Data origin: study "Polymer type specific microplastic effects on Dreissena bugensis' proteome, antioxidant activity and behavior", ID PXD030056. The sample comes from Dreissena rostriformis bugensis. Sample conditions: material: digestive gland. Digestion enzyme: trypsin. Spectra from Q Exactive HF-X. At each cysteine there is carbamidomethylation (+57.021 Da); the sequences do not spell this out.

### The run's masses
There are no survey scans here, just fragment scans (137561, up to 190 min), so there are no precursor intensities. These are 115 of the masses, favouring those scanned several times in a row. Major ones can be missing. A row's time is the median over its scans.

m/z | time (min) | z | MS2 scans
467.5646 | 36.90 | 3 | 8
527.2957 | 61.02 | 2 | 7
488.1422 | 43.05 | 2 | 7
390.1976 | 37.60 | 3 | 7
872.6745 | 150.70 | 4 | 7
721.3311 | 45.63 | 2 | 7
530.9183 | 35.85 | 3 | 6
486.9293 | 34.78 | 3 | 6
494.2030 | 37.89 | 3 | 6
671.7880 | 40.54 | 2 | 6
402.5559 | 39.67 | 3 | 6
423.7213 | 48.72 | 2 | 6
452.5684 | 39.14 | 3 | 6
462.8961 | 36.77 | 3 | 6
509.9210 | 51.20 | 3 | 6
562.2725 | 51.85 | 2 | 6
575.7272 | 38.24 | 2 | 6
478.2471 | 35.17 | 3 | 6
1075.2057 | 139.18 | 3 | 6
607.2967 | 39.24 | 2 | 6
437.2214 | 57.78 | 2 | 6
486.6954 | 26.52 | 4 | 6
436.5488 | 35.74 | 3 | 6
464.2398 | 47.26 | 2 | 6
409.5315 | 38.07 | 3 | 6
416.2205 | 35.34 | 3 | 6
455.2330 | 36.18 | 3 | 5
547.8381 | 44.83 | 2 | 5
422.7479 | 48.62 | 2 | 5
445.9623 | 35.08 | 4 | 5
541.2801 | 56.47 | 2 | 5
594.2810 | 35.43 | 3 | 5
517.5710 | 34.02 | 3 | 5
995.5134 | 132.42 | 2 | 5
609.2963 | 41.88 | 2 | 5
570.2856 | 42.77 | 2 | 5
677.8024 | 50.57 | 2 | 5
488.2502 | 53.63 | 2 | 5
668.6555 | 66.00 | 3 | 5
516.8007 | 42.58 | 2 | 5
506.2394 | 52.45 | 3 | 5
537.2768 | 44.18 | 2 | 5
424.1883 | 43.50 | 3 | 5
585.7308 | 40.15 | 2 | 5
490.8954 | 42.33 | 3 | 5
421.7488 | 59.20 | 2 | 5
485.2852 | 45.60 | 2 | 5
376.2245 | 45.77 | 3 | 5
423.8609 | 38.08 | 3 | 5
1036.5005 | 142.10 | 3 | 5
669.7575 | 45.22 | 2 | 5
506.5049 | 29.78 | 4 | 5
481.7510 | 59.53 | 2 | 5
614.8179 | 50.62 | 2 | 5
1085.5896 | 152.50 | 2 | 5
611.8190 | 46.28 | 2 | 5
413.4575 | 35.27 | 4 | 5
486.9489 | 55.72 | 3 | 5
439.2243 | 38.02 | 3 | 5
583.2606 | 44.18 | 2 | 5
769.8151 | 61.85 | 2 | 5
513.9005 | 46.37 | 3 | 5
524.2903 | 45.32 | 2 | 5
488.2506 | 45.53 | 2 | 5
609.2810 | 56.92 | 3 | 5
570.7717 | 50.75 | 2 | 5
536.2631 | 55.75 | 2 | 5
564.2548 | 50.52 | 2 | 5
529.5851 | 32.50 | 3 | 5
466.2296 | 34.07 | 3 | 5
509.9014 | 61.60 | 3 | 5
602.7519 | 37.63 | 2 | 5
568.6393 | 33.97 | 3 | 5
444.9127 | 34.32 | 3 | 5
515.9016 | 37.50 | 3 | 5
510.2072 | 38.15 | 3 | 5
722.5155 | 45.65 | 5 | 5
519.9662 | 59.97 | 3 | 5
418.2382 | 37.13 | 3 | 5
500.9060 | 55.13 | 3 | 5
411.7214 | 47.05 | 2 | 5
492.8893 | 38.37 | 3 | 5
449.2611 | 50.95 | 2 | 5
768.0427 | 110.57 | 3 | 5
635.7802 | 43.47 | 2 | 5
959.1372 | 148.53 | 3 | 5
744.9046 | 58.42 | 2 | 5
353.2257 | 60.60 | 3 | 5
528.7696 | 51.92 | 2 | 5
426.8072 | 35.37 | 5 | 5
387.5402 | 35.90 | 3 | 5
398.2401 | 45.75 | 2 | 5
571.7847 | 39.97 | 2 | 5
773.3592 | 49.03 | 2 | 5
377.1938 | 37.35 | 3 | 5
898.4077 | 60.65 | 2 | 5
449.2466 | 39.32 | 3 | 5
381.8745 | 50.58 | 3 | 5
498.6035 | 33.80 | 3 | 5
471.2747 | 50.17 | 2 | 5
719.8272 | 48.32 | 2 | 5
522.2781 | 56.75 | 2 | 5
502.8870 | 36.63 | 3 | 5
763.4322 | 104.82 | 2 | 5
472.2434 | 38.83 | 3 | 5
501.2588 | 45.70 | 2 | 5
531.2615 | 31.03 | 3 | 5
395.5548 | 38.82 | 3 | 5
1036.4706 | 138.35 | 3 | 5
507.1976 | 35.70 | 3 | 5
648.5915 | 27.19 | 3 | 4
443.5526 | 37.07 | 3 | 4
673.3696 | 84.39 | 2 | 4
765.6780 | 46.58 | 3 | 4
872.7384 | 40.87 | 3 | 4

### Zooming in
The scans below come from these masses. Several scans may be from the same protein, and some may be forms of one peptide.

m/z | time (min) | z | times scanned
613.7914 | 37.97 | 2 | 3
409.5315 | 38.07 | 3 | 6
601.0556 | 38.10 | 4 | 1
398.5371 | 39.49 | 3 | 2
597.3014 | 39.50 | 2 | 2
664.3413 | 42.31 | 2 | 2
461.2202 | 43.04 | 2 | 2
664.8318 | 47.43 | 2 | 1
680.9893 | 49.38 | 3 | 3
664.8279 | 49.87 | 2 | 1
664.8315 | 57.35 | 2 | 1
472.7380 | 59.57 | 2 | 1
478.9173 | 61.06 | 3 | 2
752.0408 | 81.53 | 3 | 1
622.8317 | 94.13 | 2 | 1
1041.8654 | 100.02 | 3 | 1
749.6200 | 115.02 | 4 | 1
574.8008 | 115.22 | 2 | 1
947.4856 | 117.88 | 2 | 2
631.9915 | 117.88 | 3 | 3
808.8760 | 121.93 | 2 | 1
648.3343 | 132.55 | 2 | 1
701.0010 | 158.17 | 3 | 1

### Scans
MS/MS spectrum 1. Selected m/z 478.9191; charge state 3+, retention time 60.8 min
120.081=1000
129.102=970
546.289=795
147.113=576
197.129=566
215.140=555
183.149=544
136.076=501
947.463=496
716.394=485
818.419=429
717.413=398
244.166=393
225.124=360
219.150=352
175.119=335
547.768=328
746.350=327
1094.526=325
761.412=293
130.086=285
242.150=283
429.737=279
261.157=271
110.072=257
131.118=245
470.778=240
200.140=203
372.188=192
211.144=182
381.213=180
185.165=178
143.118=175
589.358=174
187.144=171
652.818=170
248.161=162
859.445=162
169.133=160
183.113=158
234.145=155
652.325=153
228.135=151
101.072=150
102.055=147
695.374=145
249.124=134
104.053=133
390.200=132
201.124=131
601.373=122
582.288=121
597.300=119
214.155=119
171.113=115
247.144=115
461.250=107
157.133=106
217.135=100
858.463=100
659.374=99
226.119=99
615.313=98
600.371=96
Assignments: 101.07 -> imm(Q) | 102.06 -> imm(E) | 104.05 -> imm(M) | 120.08 -> imm(F) | 129.10 -> y1-H2O | 130.09 -> y1-NH3 | 147.11 -> y1 | 214.16 -> a2 | 225.12 -> b2-NH3 | 242.15 -> b2 | 248.16 -> y2 | 547.77 -> y9^2+ | 597.30 -> y10^2+ | 652.33 -> y11-H2O^2+ | 652.82 -> y11-NH3^2+ | 818.42 -> y7 | 947.46 -> y8 | 1094.53 -> y9
Best candidate: IQVFEGERPMTK 99%
Protein: Uncharacterized protein (DPMN_156142, A0A9D4FP92, Dreissena polymorpha)

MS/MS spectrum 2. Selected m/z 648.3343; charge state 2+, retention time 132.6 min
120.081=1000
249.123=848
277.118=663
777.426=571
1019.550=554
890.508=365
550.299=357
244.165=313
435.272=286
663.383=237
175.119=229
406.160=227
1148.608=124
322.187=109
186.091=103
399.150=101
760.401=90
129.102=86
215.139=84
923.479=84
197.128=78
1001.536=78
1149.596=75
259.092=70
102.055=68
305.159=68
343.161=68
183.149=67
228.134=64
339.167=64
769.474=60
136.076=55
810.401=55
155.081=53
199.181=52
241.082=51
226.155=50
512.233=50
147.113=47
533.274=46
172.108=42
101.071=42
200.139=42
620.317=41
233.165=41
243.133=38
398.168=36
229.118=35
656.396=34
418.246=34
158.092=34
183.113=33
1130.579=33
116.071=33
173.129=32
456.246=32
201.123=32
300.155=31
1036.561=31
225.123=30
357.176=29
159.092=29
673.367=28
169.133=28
Assignments: 102.06 -> imm(E) | 120.08 -> imm(F) | 158.09 -> y1-NH3 | 175.12 -> y1 | 200.14 -> int(LN-CO) | 201.12 -> int(ID-CO) | 215.14 -> int(EL-CO) | 225.12 -> int(EL-H2O) | 228.13 -> int(LN) | 229.12 -> int(ID) | 241.08 -> int(EE-H2O) | 243.13 -> int(EL) | 249.12 -> a2 | 259.09 -> int(EE) | 277.12 -> b2 | 305.16 -> y2-NH3 | 322.19 -> y2 | 339.17 -> int(ELN-H2O) | 343.16 -> int(NID) | 357.18 -> int(ELN) | 406.16 -> b3 | 418.25 -> y3-NH3 | 435.27 -> y3 | 456.25 -> int(LNID) | 533.27 -> y4-NH3 | 550.30 -> y4 | 663.38 -> y5 | 760.40 -> y6-NH3 | 777.43 -> y6 | 890.51 -> y7 | 1001.54 -> y8-H2O | 1019.55 -> y8 | 1130.58 -> y9-H2O
Best candidate: FEELNIDLFR 99%
Protein: Uncharacterized protein (DPMN_156142, A0A9D4FP92, Dreissena polymorpha)

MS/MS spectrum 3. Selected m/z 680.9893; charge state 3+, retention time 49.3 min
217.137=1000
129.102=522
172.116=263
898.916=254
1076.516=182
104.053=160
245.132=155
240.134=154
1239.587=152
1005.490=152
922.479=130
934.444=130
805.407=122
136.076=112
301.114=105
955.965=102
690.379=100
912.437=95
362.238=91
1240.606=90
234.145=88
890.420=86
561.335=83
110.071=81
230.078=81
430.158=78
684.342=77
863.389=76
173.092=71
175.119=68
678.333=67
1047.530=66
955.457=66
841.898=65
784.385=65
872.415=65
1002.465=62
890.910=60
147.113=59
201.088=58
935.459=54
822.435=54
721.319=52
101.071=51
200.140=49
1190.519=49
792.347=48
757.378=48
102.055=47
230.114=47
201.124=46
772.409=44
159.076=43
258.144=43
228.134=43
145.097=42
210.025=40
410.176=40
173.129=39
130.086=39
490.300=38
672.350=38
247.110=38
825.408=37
Assignments: 101.07 -> imm(Q) | 102.06 -> imm(E) | 104.05 -> imm(M) | 129.10 -> y1-H2O | 130.09 -> y1-NH3 | 136.08 -> imm(Y) | 147.11 -> y1 | 173.09 -> int(AE-CO) | 200.14 -> int(IN-CO) | 201.09 -> int(AE) | 217.14 -> a2 | 228.13 -> int(IN) | 230.08 -> int(ND) | 234.15 -> y2 | 240.13 -> int(EK-H2O) | 245.13 -> b2 | 258.14 -> int(EK) | 301.11 -> int(NDA) | 362.24 -> y3 | 430.16 -> int(NDAE) | 490.30 -> y4 | 561.34 -> y5 | 684.34 -> y12^2+ | 690.38 -> y6 | 784.39 -> y14^2+ | 805.41 -> y7 | 841.90 -> y15^2+ | 898.92 -> y16^2+ | 934.44 -> y8 | 955.46 -> y17^2+ | 955.97 -> y17^2+ 13C | 1005.49 -> y9 | 1076.52 -> y10 | 1239.59 -> y11
Best candidate: MINDAEKYAAEDEAQKSK 99%
Protein: Uncharacterized protein (DPMN_156142, A0A9D4FP92, Dreissena polymorpha)

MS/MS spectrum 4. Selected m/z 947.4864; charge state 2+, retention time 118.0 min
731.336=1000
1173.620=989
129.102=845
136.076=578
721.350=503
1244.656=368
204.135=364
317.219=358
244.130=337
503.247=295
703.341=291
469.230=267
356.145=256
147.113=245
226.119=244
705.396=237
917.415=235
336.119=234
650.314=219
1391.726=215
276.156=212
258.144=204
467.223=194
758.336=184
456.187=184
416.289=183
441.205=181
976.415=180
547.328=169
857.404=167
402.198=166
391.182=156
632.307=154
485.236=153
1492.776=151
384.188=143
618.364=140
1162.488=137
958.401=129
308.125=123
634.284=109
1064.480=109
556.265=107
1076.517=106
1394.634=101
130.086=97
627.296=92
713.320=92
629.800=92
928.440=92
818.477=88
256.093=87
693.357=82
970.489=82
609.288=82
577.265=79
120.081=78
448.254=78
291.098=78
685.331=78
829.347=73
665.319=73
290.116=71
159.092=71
Assignments: 120.08 -> imm(F) | 129.10 -> y1-H2O | 130.09 -> y1-NH3 | 147.11 -> y1 | 204.14 -> y2 | 244.13 -> int(DK) | 256.09 -> b3-H2O | 290.12 -> int(SAM) | 317.22 -> y3 | 356.15 -> int(PEE) | 384.19 -> b4-H2O | 402.20 -> b4 | 416.29 -> y4 | 448.25 -> int(KTFA) | 469.23 -> int(PEEI) | 485.24 -> b5-H2O | 503.25 -> b5 | 547.33 -> y5 | 556.27 -> int(PEEIS) | 618.36 -> y6 | 627.30 -> int(PEEISA) | 629.80 -> b12-H2O^2+ | 632.31 -> b6-H2O | 650.31 -> b6 | 665.32 -> b13-H2O^2+ | 693.36 -> a7 | 703.34 -> b7-H2O | 705.40 -> y7 | 721.35 -> b7 | 731.34 -> b14-NH3^2+ | 818.48 -> y8 | 1173.62 -> y11 | 1244.66 -> y12 | 1391.73 -> y13 | 1492.78 -> y14
Best candidate: GTDKTFAPEEISAMVLGK 99%
Protein: Uncharacterized protein (DPMN_156142, A0A9D4FP92, Dreissena polymorpha)

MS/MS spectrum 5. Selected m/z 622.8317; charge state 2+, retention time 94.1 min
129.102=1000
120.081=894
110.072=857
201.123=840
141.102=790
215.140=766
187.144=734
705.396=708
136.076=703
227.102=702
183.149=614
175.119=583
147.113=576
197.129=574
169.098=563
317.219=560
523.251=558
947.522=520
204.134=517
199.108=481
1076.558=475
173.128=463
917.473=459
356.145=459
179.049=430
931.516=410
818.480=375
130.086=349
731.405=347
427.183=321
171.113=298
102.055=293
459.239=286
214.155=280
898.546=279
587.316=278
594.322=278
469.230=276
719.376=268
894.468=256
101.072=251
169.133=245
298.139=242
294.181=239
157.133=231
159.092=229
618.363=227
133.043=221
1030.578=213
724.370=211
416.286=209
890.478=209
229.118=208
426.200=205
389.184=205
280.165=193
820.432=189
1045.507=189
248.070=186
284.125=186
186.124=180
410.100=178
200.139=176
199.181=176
Relative to scan 4, the neutral mass is about 649.31 Da lighter. The peaks in common include that scan's y1, y2, y3, y4, y6, y7 and y8.
Assignments: 102.06 -> imm(E) | 129.10 -> y1-H2O | 130.09 -> y1-NH3 | 141.10 -> a2 | 147.11 -> y1 | 169.10 -> b2 | 186.12 -> y2-H2O | 204.13 -> y2 | 298.14 -> b3 | 317.22 -> y3 | 356.15 -> int(PEE) | 389.18 -> int(SAMV) | 416.29 -> y4 | 427.18 -> b4 | 469.23 -> int(PEEI) | 587.32 -> y11^2+ | 618.36 -> y6 | 705.40 -> y7 | 818.48 -> y8 | 947.52 -> y9 | 1076.56 -> y10
Best candidate: APEEISAMVLGK 99%
Protein: Uncharacterized protein (DPMN_156142, A0A9D4FP92, Dreissena polymorpha)

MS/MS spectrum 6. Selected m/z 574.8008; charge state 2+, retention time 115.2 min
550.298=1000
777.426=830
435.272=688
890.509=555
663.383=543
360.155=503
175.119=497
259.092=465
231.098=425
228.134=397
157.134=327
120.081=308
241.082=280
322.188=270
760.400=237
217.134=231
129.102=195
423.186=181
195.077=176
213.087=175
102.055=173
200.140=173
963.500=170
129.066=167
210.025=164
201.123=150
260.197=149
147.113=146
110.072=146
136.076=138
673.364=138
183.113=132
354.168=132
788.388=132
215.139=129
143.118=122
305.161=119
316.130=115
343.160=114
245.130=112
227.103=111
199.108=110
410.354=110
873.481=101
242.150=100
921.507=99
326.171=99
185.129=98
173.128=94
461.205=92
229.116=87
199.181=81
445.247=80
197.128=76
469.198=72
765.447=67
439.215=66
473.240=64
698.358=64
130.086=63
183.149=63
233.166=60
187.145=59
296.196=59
Compared with scan 2, the neutral mass is about 147.07 Da lighter. Recurring here: that scan's y1, y2, y3, y4, y5, y6 and y7. Shifted by that mass: scan 2's b3 to 259.09 (b2 here).
Assignments: 102.06 -> a1 | 120.08 -> imm(F) | 175.12 -> y1 | 200.14 -> int(LN-CO) | 201.12 -> int(ID-CO) | 228.13 -> int(LN) | 229.12 -> int(ID) | 231.10 -> a2 | 241.08 -> b2-H2O | 259.09 -> b2 | 305.16 -> y2-NH3 | 322.19 -> y2 | 343.16 -> int(NID) | 354.17 -> b3-H2O | 435.27 -> y3 | 469.20 -> b4-NH3 | 550.30 -> y4 | 663.38 -> y5 | 760.40 -> y6-NH3 | 777.43 -> y6 | 873.48 -> y7-NH3 | 890.51 -> y7
Best candidate: EELNIDLFR 99%
Protein: Uncharacterized protein (DPMN_156142, A0A9D4FP92, Dreissena polymorpha)

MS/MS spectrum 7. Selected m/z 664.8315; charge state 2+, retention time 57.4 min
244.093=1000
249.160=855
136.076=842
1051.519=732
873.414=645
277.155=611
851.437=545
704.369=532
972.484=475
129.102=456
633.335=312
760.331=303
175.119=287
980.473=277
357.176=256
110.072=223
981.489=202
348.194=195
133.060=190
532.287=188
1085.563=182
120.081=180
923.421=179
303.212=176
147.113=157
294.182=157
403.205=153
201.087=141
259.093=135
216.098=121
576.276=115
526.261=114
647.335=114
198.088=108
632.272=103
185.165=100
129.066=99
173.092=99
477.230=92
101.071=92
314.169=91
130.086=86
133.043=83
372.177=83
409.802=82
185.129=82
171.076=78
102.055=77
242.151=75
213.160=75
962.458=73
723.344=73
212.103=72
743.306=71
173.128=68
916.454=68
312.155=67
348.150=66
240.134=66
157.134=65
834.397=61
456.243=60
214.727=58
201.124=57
Assignments: 101.07 -> imm(Q) | 175.12 -> y1 | 216.10 -> a2 | 244.09 -> b2 | 357.18 -> b3 | 403.21 -> y3 | 456.24 -> b4 | 632.27 -> y5 | 743.31 -> y6-NH3 | 760.33 -> y6 | 873.41 -> y7 | 972.48 -> y8 | 1085.56 -> y9
Best candidate: NQ[Deamidated]IVIQNDNNR 60%; N[Deamidated]QIVIQNDNNR 40%
Protein: Uncharacterized protein (DPMN_156142, A0A9D4FP92, Dreissena polymorpha)

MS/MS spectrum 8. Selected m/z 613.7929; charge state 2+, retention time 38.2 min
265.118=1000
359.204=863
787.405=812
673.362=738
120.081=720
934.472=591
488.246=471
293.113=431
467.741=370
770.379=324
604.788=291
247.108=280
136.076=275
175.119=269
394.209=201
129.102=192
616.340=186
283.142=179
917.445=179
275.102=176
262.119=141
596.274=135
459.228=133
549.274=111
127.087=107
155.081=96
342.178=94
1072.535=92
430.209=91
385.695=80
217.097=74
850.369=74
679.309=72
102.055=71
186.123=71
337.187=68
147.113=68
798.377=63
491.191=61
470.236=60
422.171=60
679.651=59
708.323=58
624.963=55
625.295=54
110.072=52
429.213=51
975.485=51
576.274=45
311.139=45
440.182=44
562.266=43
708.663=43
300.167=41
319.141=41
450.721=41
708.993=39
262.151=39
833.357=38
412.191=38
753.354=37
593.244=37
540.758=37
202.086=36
Assignments: 102.06 -> a1 | 120.08 -> imm(F) | 136.08 -> imm(Y) | 175.12 -> y1 | 186.12 -> int(GK) | 262.12 -> int(FN) | 262.15 -> y2 | 265.12 -> a2 | 275.10 -> b2-H2O | 283.14 -> int(YF-CO) | 293.11 -> b2 | 300.17 -> int(NGK) | 311.14 -> int(YF) | 319.14 -> int(FNG) | 337.19 -> y6^2+ | 342.18 -> y3-NH3 | 359.20 -> y3 | 385.70 -> y7-NH3^2+ | 394.21 -> y7^2+ | 412.19 -> a3 | 422.17 -> b3-H2O | 440.18 -> b3 | 459.23 -> y8-NH3^2+ | 467.74 -> y8^2+ | 470.24 -> y4-H2O | 488.25 -> y4 | 540.76 -> y9-NH3^2+ | 549.27 -> y9^2+ | 604.79 -> precursor-H2O^2+ | 616.34 -> y5 | 673.36 -> y6 | 770.38 -> y7-NH3 | 787.41 -> y7 | 850.37 -> b7-H2O | 917.45 -> y8-NH3 | 934.47 -> y8
Best candidate: EYFNGKEPSR 99%
Protein: Uncharacterized protein (DPMN_156142, A0A9D4FP92, Dreissena polymorpha)

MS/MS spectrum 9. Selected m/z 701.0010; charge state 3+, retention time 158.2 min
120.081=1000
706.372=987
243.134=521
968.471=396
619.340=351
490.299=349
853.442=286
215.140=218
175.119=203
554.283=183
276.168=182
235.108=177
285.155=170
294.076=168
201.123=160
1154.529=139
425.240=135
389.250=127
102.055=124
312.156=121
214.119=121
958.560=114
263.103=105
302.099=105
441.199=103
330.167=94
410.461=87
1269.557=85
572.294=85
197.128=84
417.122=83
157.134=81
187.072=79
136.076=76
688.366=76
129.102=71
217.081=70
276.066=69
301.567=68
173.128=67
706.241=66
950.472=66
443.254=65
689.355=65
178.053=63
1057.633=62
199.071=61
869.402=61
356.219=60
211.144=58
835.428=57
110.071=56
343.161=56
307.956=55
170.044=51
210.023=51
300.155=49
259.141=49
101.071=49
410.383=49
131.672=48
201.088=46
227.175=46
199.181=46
Assignments: 102.06 -> imm(E) | 120.08 -> imm(F) | 173.13 -> int(SL-CO) | 175.12 -> y1 | 187.07 -> int(GE) | 199.07 -> int(ES-H2O) | 201.12 -> int(SL) | 215.14 -> a2 | 217.08 -> int(ES) | 235.11 -> int(FS) | 243.13 -> b2 | 259.14 -> y2-NH3 | 263.10 -> int(FD) | 276.17 -> y2 | 302.10 -> int(DGE) | 312.16 -> int(IES-H2O) | 330.17 -> int(IES) | 356.22 -> b3 | 389.25 -> y3 | 417.12 -> int(DGED) | 443.25 -> int(IESL) | 490.30 -> y4 | 554.28 -> b5-H2O | 572.29 -> b5 | 619.34 -> y5 | 688.37 -> y6-H2O | 689.36 -> y6-NH3 | 706.37 -> y6 | 835.43 -> y7-H2O | 853.44 -> y7 | 950.47 -> y8-H2O | 968.47 -> y8 | 1154.53 -> y10 | 1269.56 -> y11
Best candidate: IEIESLFDGEDFSETLTR 98%
Protein: Uncharacterized protein (DPMN_156142, A0A9D4FP92, Dreissena polymorpha)

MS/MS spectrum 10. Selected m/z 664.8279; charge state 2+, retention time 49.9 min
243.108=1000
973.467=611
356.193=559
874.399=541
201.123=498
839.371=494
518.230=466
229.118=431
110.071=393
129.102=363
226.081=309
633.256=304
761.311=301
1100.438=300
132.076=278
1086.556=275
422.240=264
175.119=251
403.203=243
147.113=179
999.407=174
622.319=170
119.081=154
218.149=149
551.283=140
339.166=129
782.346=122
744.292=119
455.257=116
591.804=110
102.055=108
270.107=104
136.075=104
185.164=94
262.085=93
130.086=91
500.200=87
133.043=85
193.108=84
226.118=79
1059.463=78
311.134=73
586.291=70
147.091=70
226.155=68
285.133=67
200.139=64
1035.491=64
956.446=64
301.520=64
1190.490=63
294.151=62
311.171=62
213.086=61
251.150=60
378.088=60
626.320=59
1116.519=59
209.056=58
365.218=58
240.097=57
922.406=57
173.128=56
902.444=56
Assignments: 175.12 -> y1 | 226.08 -> b2-NH3 | 243.11 -> b2 | 339.17 -> b3-NH3 | 356.19 -> b3 | 403.20 -> y3 | 455.26 -> b4 | 518.23 -> y4 | 633.26 -> y5 | 744.29 -> y6-NH3 | 761.31 -> y6 | 874.40 -> y7 | 956.45 -> y8-NH3 | 973.47 -> y8 | 1086.56 -> y9
Best candidate: NQIVIQN[Deamidated]DNNR 99%
Protein: Uncharacterized protein (DPMN_156142, A0A9D4FP92, Dreissena polymorpha)

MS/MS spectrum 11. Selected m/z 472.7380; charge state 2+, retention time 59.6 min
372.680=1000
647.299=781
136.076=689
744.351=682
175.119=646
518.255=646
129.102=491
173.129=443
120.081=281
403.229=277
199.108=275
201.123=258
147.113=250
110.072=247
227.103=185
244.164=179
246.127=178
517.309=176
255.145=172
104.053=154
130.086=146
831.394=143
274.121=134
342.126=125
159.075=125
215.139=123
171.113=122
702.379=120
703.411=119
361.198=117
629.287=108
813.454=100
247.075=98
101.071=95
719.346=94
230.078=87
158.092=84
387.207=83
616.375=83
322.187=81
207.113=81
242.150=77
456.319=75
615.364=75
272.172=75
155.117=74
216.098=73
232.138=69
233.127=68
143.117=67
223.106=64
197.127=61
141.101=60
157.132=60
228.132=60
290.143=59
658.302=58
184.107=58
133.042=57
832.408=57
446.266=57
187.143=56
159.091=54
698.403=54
Assignments: 158.09 -> y1-NH3 | 173.13 -> a2 | 175.12 -> y1 | 199.11 -> int(PE-CO) | 201.12 -> b2 | 227.10 -> int(PE) | 290.14 -> y2 | 342.13 -> int(PED) | 372.68 -> y6^2+ | 403.23 -> y3 | 518.26 -> y4 | 629.29 -> y5-H2O | 647.30 -> y5 | 744.35 -> y6
Best candidate: LSPEDIDR 99%
Protein: Uncharacterized protein (DPMN_156142, A0A9D4FP92, Dreissena polymorpha)

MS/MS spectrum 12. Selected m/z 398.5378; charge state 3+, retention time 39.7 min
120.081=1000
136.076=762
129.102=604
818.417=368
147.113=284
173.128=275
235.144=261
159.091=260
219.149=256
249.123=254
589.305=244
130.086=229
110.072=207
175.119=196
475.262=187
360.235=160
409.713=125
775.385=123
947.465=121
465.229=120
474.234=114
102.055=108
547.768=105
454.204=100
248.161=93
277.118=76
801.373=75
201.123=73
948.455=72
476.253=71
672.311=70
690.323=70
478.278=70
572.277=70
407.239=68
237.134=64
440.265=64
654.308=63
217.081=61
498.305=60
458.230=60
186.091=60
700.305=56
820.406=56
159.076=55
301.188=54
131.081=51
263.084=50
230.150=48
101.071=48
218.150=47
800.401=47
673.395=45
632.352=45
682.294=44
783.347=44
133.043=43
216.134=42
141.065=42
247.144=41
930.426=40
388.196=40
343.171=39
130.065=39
Compared with scan 1, the neutral mass is about 241.14 Da lighter. Shared peaks include that scan's y1, y2, y7, y8 and y9^2+.
Assignments: 102.06 -> imm(E) | 120.08 -> imm(F) | 129.10 -> y1-H2O | 130.09 -> y1-NH3 | 147.11 -> y1 | 219.15 -> a2 | 230.15 -> y2-H2O | 247.14 -> b2 | 248.16 -> y2 | 343.17 -> int(GER) | 409.71 -> y7^2+ | 465.23 -> y8-H2O^2+ | 474.23 -> y8^2+ | 476.25 -> y4 | 547.77 -> y9^2+ | 632.35 -> y5 | 800.40 -> y7-H2O | 818.42 -> y7 | 930.43 -> y8-NH3 | 947.47 -> y8
Best candidate: VFEGERPMTK 99%
Protein: Uncharacterized protein (DPMN_156142, A0A9D4FP92, Dreissena polymorpha)

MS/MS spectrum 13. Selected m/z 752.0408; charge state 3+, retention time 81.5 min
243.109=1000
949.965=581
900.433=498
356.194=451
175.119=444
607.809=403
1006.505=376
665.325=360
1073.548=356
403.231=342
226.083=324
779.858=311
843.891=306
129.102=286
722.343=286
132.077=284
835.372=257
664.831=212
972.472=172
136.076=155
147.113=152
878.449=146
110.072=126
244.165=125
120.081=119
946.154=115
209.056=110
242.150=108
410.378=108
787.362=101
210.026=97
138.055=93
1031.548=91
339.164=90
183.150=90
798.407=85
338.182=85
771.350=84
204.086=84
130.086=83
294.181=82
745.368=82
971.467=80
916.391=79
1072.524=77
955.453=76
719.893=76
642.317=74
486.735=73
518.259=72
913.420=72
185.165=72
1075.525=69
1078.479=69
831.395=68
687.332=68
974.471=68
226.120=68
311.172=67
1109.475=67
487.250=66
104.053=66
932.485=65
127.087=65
Against scan 10, the neutral mass is about 925.46 Da heavier. Recurring here: that scan's b2, b3 and y1.
Assignments: 175.12 -> y1 | 226.08 -> b2-NH3 | 242.15 -> int(QI) | 243.11 -> b2 | 338.18 -> b3-H2O | 339.16 -> b3-NH3 | 356.19 -> b3 | 403.23 -> y3 | 518.26 -> y4 | 607.81 -> y10^2+ | 664.83 -> y11^2+ | 722.34 -> y12^2+ | 771.35 -> y13-NH3^2+ | 779.86 -> y13^2+ | 831.40 -> y7 | 835.37 -> y14-NH3^2+ | 843.89 -> y14^2+ | 900.43 -> y15^2+ | 949.97 -> y16^2+ | 974.47 -> b17-NH3^2+ | 1006.51 -> y17^2+
Best candidate: NQIVIQN[Deamidated]DNNRLSPEDIDR 70%; NQIVIQNDN[Deamidated]NRLSPEDIDR 25%
Protein: Uncharacterized protein (DPMN_156142, A0A9D4FP92, Dreissena polymorpha)

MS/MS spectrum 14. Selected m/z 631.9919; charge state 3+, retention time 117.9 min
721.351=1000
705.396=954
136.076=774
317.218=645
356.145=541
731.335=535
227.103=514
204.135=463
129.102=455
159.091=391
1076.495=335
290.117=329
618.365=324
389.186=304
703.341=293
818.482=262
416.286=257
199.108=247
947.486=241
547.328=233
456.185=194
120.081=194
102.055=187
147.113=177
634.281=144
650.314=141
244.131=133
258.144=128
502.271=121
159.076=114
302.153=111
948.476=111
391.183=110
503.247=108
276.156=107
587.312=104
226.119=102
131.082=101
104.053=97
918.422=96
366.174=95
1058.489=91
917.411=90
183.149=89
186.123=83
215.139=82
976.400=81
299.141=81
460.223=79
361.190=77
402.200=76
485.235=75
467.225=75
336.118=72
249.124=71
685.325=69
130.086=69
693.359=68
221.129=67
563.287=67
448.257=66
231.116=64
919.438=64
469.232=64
Same neutral mass as scan 4, at another charge and at about the same time. Recurring here: that scan's y1, y2, y3, y4, y5, y6, y7 and y8.
Assignments: 102.06 -> imm(E) | 104.05 -> imm(M) | 120.08 -> imm(F) | 129.10 -> y1-H2O | 130.09 -> y1-NH3 | 131.08 -> a2 | 147.11 -> y1 | 159.08 -> b2 | 186.12 -> y2-H2O | 199.11 -> int(PE-CO) | 204.14 -> y2 | 221.13 -> int(TF-CO) | 227.10 -> int(PE) | 231.12 -> int(MV) | 244.13 -> int(DK) | 249.12 -> int(TF) | 290.12 -> int(SAM) | 302.15 -> int(AMV) | 317.22 -> y3 | 356.15 -> int(PEE) | 389.19 -> int(SAMV) | 402.20 -> b4 | 416.29 -> y4 | 448.26 -> int(KTFA) | 469.23 -> int(PEEI) | 485.24 -> b5-H2O | 503.25 -> b5 | 547.33 -> y5 | 587.31 -> y11^2+ | 618.37 -> y6 | 650.31 -> b6 | 693.36 -> a7 | 703.34 -> b7-H2O | 705.40 -> y7 | 721.35 -> b7 | 731.34 -> b14-NH3^2+ | 818.48 -> y8 | 947.49 -> precursor^2+ | 1076.50 -> b10
Best candidate: GTDKTFAPEEISAMVLGK 99%
Protein: Uncharacterized protein (DPMN_156142, A0A9D4FP92, Dreissena polymorpha)

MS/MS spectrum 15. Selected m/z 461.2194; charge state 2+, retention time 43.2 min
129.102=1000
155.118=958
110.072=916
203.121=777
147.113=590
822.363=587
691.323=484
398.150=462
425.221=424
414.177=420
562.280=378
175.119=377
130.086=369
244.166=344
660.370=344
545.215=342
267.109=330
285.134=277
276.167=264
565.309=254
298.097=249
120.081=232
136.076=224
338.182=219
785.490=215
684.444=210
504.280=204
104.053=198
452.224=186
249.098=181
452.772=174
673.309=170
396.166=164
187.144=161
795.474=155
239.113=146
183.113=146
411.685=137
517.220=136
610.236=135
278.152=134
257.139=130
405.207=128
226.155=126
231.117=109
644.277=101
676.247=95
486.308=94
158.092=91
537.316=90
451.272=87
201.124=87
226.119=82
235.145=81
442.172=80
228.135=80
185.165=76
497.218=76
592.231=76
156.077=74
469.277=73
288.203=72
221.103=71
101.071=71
Assignments: 104.05 -> imm(M) | 110.07 -> imm(H) | 120.08 -> imm(F) | 129.10 -> y1-H2O | 130.09 -> y1-NH3 | 147.11 -> y1 | 203.12 -> a2 | 231.12 -> b2 | 278.15 -> y2 | 396.17 -> int(EHF-H2O) | 398.15 -> int(MEH) | 411.69 -> y6^2+ | 414.18 -> int(EHF) | 425.22 -> y3 | 497.22 -> b4 | 545.22 -> int(MEHF) | 562.28 -> y4 | 673.31 -> y5-H2O | 691.32 -> y5 | 822.36 -> y6
Best candidate: VMEHFMK 99%
Protein: Uncharacterized protein (DPMN_156142, A0A9D4FP92, Dreissena polymorpha)

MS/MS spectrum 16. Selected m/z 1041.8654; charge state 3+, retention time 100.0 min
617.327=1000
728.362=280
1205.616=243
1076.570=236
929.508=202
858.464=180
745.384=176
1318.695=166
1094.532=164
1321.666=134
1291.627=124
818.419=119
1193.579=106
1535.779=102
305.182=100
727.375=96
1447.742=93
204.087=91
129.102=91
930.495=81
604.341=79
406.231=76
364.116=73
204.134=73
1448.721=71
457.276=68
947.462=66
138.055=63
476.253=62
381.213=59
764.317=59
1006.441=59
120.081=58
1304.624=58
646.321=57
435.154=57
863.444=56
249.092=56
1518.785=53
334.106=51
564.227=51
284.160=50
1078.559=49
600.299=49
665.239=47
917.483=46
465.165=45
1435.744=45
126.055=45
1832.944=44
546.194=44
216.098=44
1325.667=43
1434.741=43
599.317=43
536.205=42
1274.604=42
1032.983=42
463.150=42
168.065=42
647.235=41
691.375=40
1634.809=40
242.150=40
Compared with scan 1, the neutral mass is about 1688.84 Da heavier. Recurring here: scan 1's y7, y8 and y9.
Assignments: 120.08 -> imm(F) | 129.10 -> y1-H2O | 457.28 -> b4 | 476.25 -> y4 | 604.34 -> b5 | 646.32 -> b12^2+ | 691.38 -> b6 | 818.42 -> y7 | 917.48 -> b9-NH3 | 947.46 -> y8 | 1094.53 -> y9 | 1193.58 -> y10 | 1274.60 -> b12-NH3 | 1291.63 -> b12 | 1304.62 -> y11-NH3 | 1321.67 -> y11 | 1434.74 -> y12 | 1435.74 -> y12 13C | 1535.78 -> y13 | 1832.94 -> y16
Best candidate: KSQIFSTAADNQPTVTIQVFEGERPMTK 90%
Protein: Uncharacterized protein (DPMN_156142, A0A9D4FP92, Dreissena polymorpha)
Looks chimeric with: VTTM[Oxidation]DAELEFAIQPNTTGK (2+, m/z 1041.51): 204.13 -> y2 | 305.18 -> y3 | 406.23 -> y4 | 617.33 -> y6 | 745.38 -> y7 | 764.32 -> b7 | 858.46 -> y8 | 929.51 -> y9 | 1006.44 -> b9 | 1076.57 -> y10 | 1205.62 -> y11 | 1318.70 -> y12 | 1447.74 -> y13 | 1518.79 -> y14

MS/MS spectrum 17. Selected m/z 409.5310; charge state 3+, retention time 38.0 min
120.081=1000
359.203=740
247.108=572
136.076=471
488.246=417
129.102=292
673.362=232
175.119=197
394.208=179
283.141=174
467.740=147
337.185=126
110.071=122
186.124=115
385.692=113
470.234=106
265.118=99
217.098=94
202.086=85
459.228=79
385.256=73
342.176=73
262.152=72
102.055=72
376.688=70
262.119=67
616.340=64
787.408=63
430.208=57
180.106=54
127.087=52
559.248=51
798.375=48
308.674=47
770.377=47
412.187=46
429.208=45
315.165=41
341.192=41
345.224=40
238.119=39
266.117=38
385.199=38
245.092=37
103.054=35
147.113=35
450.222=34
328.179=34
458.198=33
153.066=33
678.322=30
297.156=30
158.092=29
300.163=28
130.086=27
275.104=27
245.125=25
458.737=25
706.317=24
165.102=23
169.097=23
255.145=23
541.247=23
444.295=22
Same neutral mass as scan 8, at another charge and at about the same time. Shared peaks include that scan's y3, y4, y5, y6, y6^2+, y7, y7^2+ and y8^2+.
Assignments: 102.06 -> a1 | 120.08 -> imm(F) | 136.08 -> imm(Y) | 158.09 -> y1-NH3 | 175.12 -> y1 | 180.11 -> y3^2+ | 186.12 -> int(GK) | 245.13 -> y2-NH3 | 262.12 -> int(FN) | 262.15 -> y2 | 265.12 -> a2 | 275.10 -> b2-H2O | 297.16 -> int(GKE-H2O) | 300.16 -> y5-NH3^2+ | 308.67 -> y5^2+ | 315.17 -> int(GKE) | 328.18 -> y6-H2O^2+ | 337.19 -> y6^2+ | 341.19 -> y3-H2O | 342.18 -> y3-NH3 | 359.20 -> y3 | 385.20 -> y7-H2O^2+ | 385.69 -> y7-NH3^2+ | 394.21 -> y7^2+ | 412.19 -> a3 | 429.21 -> int(NGKE) | 458.74 -> y8-H2O^2+ | 459.23 -> y8-NH3^2+ | 467.74 -> y8^2+ | 470.23 -> y4-H2O | 488.25 -> y4 | 616.34 -> y5 | 673.36 -> y6 | 770.38 -> y7-NH3 | 787.41 -> y7
Best candidate: EYFNGKEPSR 99%
Protein: Uncharacterized protein (DPMN_156142, A0A9D4FP92, Dreissena polymorpha)

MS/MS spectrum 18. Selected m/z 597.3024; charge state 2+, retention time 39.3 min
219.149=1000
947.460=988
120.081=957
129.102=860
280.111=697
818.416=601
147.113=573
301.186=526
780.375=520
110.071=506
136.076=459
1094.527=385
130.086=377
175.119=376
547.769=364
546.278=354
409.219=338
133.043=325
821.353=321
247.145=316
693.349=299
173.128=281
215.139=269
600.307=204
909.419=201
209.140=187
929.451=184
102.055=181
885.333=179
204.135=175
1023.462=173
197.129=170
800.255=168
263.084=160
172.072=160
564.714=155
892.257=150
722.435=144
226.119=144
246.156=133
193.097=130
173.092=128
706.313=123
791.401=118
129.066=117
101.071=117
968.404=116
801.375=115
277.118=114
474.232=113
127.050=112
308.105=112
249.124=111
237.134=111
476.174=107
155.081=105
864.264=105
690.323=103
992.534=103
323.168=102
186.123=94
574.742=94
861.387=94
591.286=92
Same neutral mass as scan 12, in a different charge state and at about the same time. The peaks in common include that scan's b2, y1, y7, y8, y8^2+ and y9^2+.
Assignments: 102.06 -> imm(E) | 120.08 -> imm(F) | 129.10 -> y1-H2O | 130.09 -> y1-NH3 | 147.11 -> y1 | 219.15 -> a2 | 247.15 -> b2 | 474.23 -> y8^2+ | 547.77 -> y9^2+ | 818.42 -> y7 | 929.45 -> y8-H2O | 947.46 -> y8 | 1094.53 -> y9
Best candidate: VFEGERPMTK 75%
Protein: Uncharacterized protein (DPMN_156142, A0A9D4FP92, Dreissena polymorpha), if the peptide is right

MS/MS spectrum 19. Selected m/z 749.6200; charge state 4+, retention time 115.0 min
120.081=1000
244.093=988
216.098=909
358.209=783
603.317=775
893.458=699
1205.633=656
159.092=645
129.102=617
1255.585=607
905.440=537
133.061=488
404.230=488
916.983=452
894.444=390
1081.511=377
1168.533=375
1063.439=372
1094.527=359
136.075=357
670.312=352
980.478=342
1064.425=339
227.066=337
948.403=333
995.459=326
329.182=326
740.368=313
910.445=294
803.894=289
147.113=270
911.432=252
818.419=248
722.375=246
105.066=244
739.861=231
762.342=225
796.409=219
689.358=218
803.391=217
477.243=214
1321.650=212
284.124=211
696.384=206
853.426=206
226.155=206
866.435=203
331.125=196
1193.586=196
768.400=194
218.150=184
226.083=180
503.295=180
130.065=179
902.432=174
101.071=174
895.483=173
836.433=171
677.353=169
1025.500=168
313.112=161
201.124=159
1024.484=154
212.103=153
Compared with scan 16, this peptide measures about 128.12 Da lighter. Shared peaks include that scan's y7, y9 and y11.
Assignments: 101.07 -> imm(Q) | 120.08 -> imm(F) | 129.10 -> y1-H2O | 147.11 -> y1 | 216.10 -> b2 | 329.18 -> b3 | 768.40 -> y13^2+ | 818.42 -> y7 | 916.98 -> y16^2+ | 1094.53 -> y9 | 1321.65 -> y11
Best candidate: SQIFSTAADNQPTVTIQVFEGERPMTK 90%
Protein: Uncharacterized protein (DPMN_156142, A0A9D4FP92, Dreissena polymorpha)
Looks chimeric with: VDKLEHPKPDFGDLNNLGFGDLDPKNEFINSTR (5+, m/z 749.18): 477.24 -> y4 | 866.44 -> y7 | 980.48 -> y8 | 1205.63 -> y10

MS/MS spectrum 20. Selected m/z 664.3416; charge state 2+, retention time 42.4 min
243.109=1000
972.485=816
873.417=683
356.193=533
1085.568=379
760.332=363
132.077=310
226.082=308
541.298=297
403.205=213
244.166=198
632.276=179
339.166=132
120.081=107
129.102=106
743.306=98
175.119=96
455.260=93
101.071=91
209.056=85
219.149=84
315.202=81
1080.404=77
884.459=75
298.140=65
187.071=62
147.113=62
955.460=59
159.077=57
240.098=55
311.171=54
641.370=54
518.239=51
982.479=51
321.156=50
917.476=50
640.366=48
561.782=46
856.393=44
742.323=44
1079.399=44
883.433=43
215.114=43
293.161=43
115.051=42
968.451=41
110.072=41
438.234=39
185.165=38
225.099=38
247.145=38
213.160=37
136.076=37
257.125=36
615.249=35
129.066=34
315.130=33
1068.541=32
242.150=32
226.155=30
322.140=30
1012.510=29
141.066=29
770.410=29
Relative to scan 10, the neutral mass is about 0.97 Da lighter. The peaks in common include that scan's b2, b3, b4, y1 and y3. Moved by the same mass: scan 10's y5 to 632.28, y6 to 760.33, y7 to 873.42, y8 to 972.49, y9 to 1085.57.
Assignments: 101.07 -> imm(Q) | 175.12 -> y1 | 185.17 -> int(IV-CO) | 213.16 -> int(IV) | 215.11 -> a2 | 225.10 -> b2-H2O | 226.08 -> b2-NH3 | 242.15 -> int(QI) | 243.11 -> b2 | 339.17 -> b3-NH3 | 356.19 -> b3 | 403.21 -> y3 | 438.23 -> b4-NH3 | 455.26 -> b4 | 615.25 -> y5-NH3 | 632.28 -> y5 | 742.32 -> y6-H2O | 743.31 -> y6-NH3 | 760.33 -> y6 | 856.39 -> y7-NH3 | 873.42 -> y7 | 955.46 -> y8-NH3 | 972.49 -> y8 | 1068.54 -> y9-NH3 | 1085.57 -> y9
Best candidate: NQIVIQNDNNR 99%
Protein: Uncharacterized protein (DPMN_156142, A0A9D4FP92, Dreissena polymorpha)

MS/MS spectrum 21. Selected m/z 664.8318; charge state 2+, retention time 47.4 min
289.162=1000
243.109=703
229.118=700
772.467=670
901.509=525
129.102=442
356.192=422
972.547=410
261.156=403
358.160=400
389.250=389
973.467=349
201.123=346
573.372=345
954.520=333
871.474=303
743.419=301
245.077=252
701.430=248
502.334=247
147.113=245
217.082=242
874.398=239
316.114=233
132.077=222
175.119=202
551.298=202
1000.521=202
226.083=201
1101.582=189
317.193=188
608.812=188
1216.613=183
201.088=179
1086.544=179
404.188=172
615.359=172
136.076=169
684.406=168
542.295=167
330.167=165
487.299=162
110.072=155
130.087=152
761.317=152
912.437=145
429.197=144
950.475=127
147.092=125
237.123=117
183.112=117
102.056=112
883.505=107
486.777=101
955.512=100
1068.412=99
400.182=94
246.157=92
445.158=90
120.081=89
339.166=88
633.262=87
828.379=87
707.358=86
The same precursor as scan 10, but 2 min earlier. A modification may sit on another residue here, which would move the fragments between the two sites. Shared peaks include scan 10's b2, b3, y1, y5, y6, y7, y8 and y9.
Assignments: 175.12 -> y1 | 226.08 -> b2-NH3 | 243.11 -> b2 | 289.16 -> y2 | 339.17 -> b3-NH3 | 356.19 -> b3 | 404.19 -> y3 | 633.26 -> y5 | 761.32 -> y6 | 874.40 -> y7 | 973.47 -> y8 | 1086.54 -> y9
Best candidate: NQIVIQNDN[Deamidated]NR 95%
Protein: Uncharacterized protein (DPMN_156142, A0A9D4FP92, Dreissena polymorpha)

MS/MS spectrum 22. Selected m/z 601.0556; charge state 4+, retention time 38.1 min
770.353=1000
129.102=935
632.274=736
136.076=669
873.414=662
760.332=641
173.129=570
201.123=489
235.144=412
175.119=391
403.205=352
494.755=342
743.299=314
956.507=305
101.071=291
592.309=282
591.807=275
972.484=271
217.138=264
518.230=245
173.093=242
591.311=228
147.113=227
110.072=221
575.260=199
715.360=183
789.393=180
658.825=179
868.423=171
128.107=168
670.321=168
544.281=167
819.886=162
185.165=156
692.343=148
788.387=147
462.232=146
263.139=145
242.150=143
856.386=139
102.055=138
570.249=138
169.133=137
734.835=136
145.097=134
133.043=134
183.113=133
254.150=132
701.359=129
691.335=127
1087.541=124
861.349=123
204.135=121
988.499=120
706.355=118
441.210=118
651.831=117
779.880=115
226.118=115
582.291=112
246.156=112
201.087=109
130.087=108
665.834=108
Relative to scan 20, the neutral mass is about 1073.52 Da heavier. The peaks in common include scan 20's y1, y3, y5, y6, y7 and y8.
Assignments: 101.07 -> imm(Q) | 102.06 -> imm(E) | 173.13 -> a2 | 175.12 -> y1 | 183.11 -> b2-H2O | 201.12 -> b2 | 254.15 -> b3-H2O | 403.21 -> y3 | 518.23 -> y4 | 632.27 -> y5 | 658.83 -> b13^2+ | 706.36 -> b14-H2O^2+ | 715.36 -> b14^2+ | 743.30 -> y6-NH3 | 760.33 -> y6 | 856.39 -> y7-NH3 | 873.41 -> y7 | 972.48 -> y8
Best candidate: VTAEDKGTGSKNQIVIQNDNNR 90%
Protein: Uncharacterized protein (DPMN_156142, A0A9D4FP92, Dreissena polymorpha)

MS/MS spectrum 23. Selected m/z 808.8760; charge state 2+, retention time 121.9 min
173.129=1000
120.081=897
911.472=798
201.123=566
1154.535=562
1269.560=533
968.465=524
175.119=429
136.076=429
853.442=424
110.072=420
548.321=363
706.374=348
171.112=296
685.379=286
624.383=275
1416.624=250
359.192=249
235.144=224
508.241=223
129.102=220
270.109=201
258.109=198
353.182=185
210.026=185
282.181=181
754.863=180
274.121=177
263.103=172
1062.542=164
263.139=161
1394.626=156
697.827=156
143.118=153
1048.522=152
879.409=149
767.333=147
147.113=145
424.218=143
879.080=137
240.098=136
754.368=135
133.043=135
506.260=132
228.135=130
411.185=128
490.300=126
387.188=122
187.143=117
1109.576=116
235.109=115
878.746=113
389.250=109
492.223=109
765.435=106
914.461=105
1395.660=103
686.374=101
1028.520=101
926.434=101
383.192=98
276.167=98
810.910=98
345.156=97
Against scan 9, the neutral mass is about 484.24 Da lighter. The peaks in common include scan 9's y2, y3, y4, y6, y7, y8, y10 and y11.
Assignments: 120.08 -> imm(F) | 173.13 -> a2 | 175.12 -> y1 | 201.12 -> b2 | 276.17 -> y2 | 389.25 -> y3 | 490.30 -> y4 | 706.37 -> y6 | 853.44 -> y7 | 968.47 -> y8 | 1154.54 -> y10 | 1269.56 -> y11 | 1416.62 -> y12
Best candidate: SLFDGEDFSETLTR 99%
Protein: Uncharacterized protein (DPMN_156142, A0A9D4FP92, Dreissena polymorpha)

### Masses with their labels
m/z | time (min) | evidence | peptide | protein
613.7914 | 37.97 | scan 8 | EYFNGKEPSR | Uncharacterized protein (A0A9D4FP92)
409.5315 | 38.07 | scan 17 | EYFNGKEPSR | Uncharacterized protein (A0A9D4FP92)
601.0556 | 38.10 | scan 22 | VTAEDKGTGSKNQIVIQNDNNR | Uncharacterized protein (A0A9D4FP92)
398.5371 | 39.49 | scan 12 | VFEGERPMTK | Uncharacterized protein (A0A9D4FP92)
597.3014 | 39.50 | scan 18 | VFEGERPMTK (uncertain) | Uncharacterized protein (A0A9D4FP92), if the peptide is right
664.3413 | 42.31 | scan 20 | NQIVIQNDNNR | Uncharacterized protein (A0A9D4FP92)
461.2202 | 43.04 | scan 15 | VMEHFMK | Uncharacterized protein (A0A9D4FP92)
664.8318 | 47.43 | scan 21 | NQIVIQNDN[Deamidated]NR | Uncharacterized protein (A0A9D4FP92)
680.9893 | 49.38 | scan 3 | MINDAEKYAAEDEAQKSK | Uncharacterized protein (A0A9D4FP92)
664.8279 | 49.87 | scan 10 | NQIVIQN[Deamidated]DNNR | Uncharacterized protein (A0A9D4FP92)
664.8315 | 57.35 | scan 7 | NQ[Deamidated]IVIQNDNNR (site uncertain) | Uncharacterized protein (A0A9D4FP92)
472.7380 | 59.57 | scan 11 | LSPEDIDR | Uncharacterized protein (A0A9D4FP92)
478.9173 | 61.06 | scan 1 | IQVFEGERPMTK | Uncharacterized protein (A0A9D4FP92)
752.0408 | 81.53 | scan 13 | NQIVIQN[Deamidated]DNNRLSPEDIDR (site uncertain) | Uncharacterized protein (A0A9D4FP92)
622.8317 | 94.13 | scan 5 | APEEISAMVLGK | Uncharacterized protein (A0A9D4FP92)
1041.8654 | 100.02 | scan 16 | KSQIFSTAADNQPTVTIQVFEGERPMTK | Uncharacterized protein (A0A9D4FP92)
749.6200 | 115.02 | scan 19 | SQIFSTAADNQPTVTIQVFEGERPMTK | Uncharacterized protein (A0A9D4FP92)
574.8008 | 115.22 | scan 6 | EELNIDLFR | Uncharacterized protein (A0A9D4FP92)
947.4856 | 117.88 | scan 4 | GTDKTFAPEEISAMVLGK | Uncharacterized protein (A0A9D4FP92)
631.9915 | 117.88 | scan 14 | GTDKTFAPEEISAMVLGK | Uncharacterized protein (A0A9D4FP92)
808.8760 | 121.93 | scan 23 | SLFDGEDFSETLTR | Uncharacterized protein (A0A9D4FP92)
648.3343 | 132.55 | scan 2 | FEELNIDLFR | Uncharacterized protein (A0A9D4FP92)
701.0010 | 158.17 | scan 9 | IEIESLFDGEDFSETLTR | Uncharacterized protein (A0A9D4FP92)

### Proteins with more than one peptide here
- Scans 1, 2, 3, 4, 5, 6, 7, 8, 9, 10, 11, 12, 13, 14, 15, 16, 17, 19, 20, 21, 22 and 23: 17 peptides of Uncharacterized protein (DPMN_156142, A0A9D4FP92, Dreissena polymorpha). These scans cover residues 195-212, 322-328, 367-384, 387-396, 437-446, 507-534 and 571-618 of its 716 residues. Scan 18 may belong here too.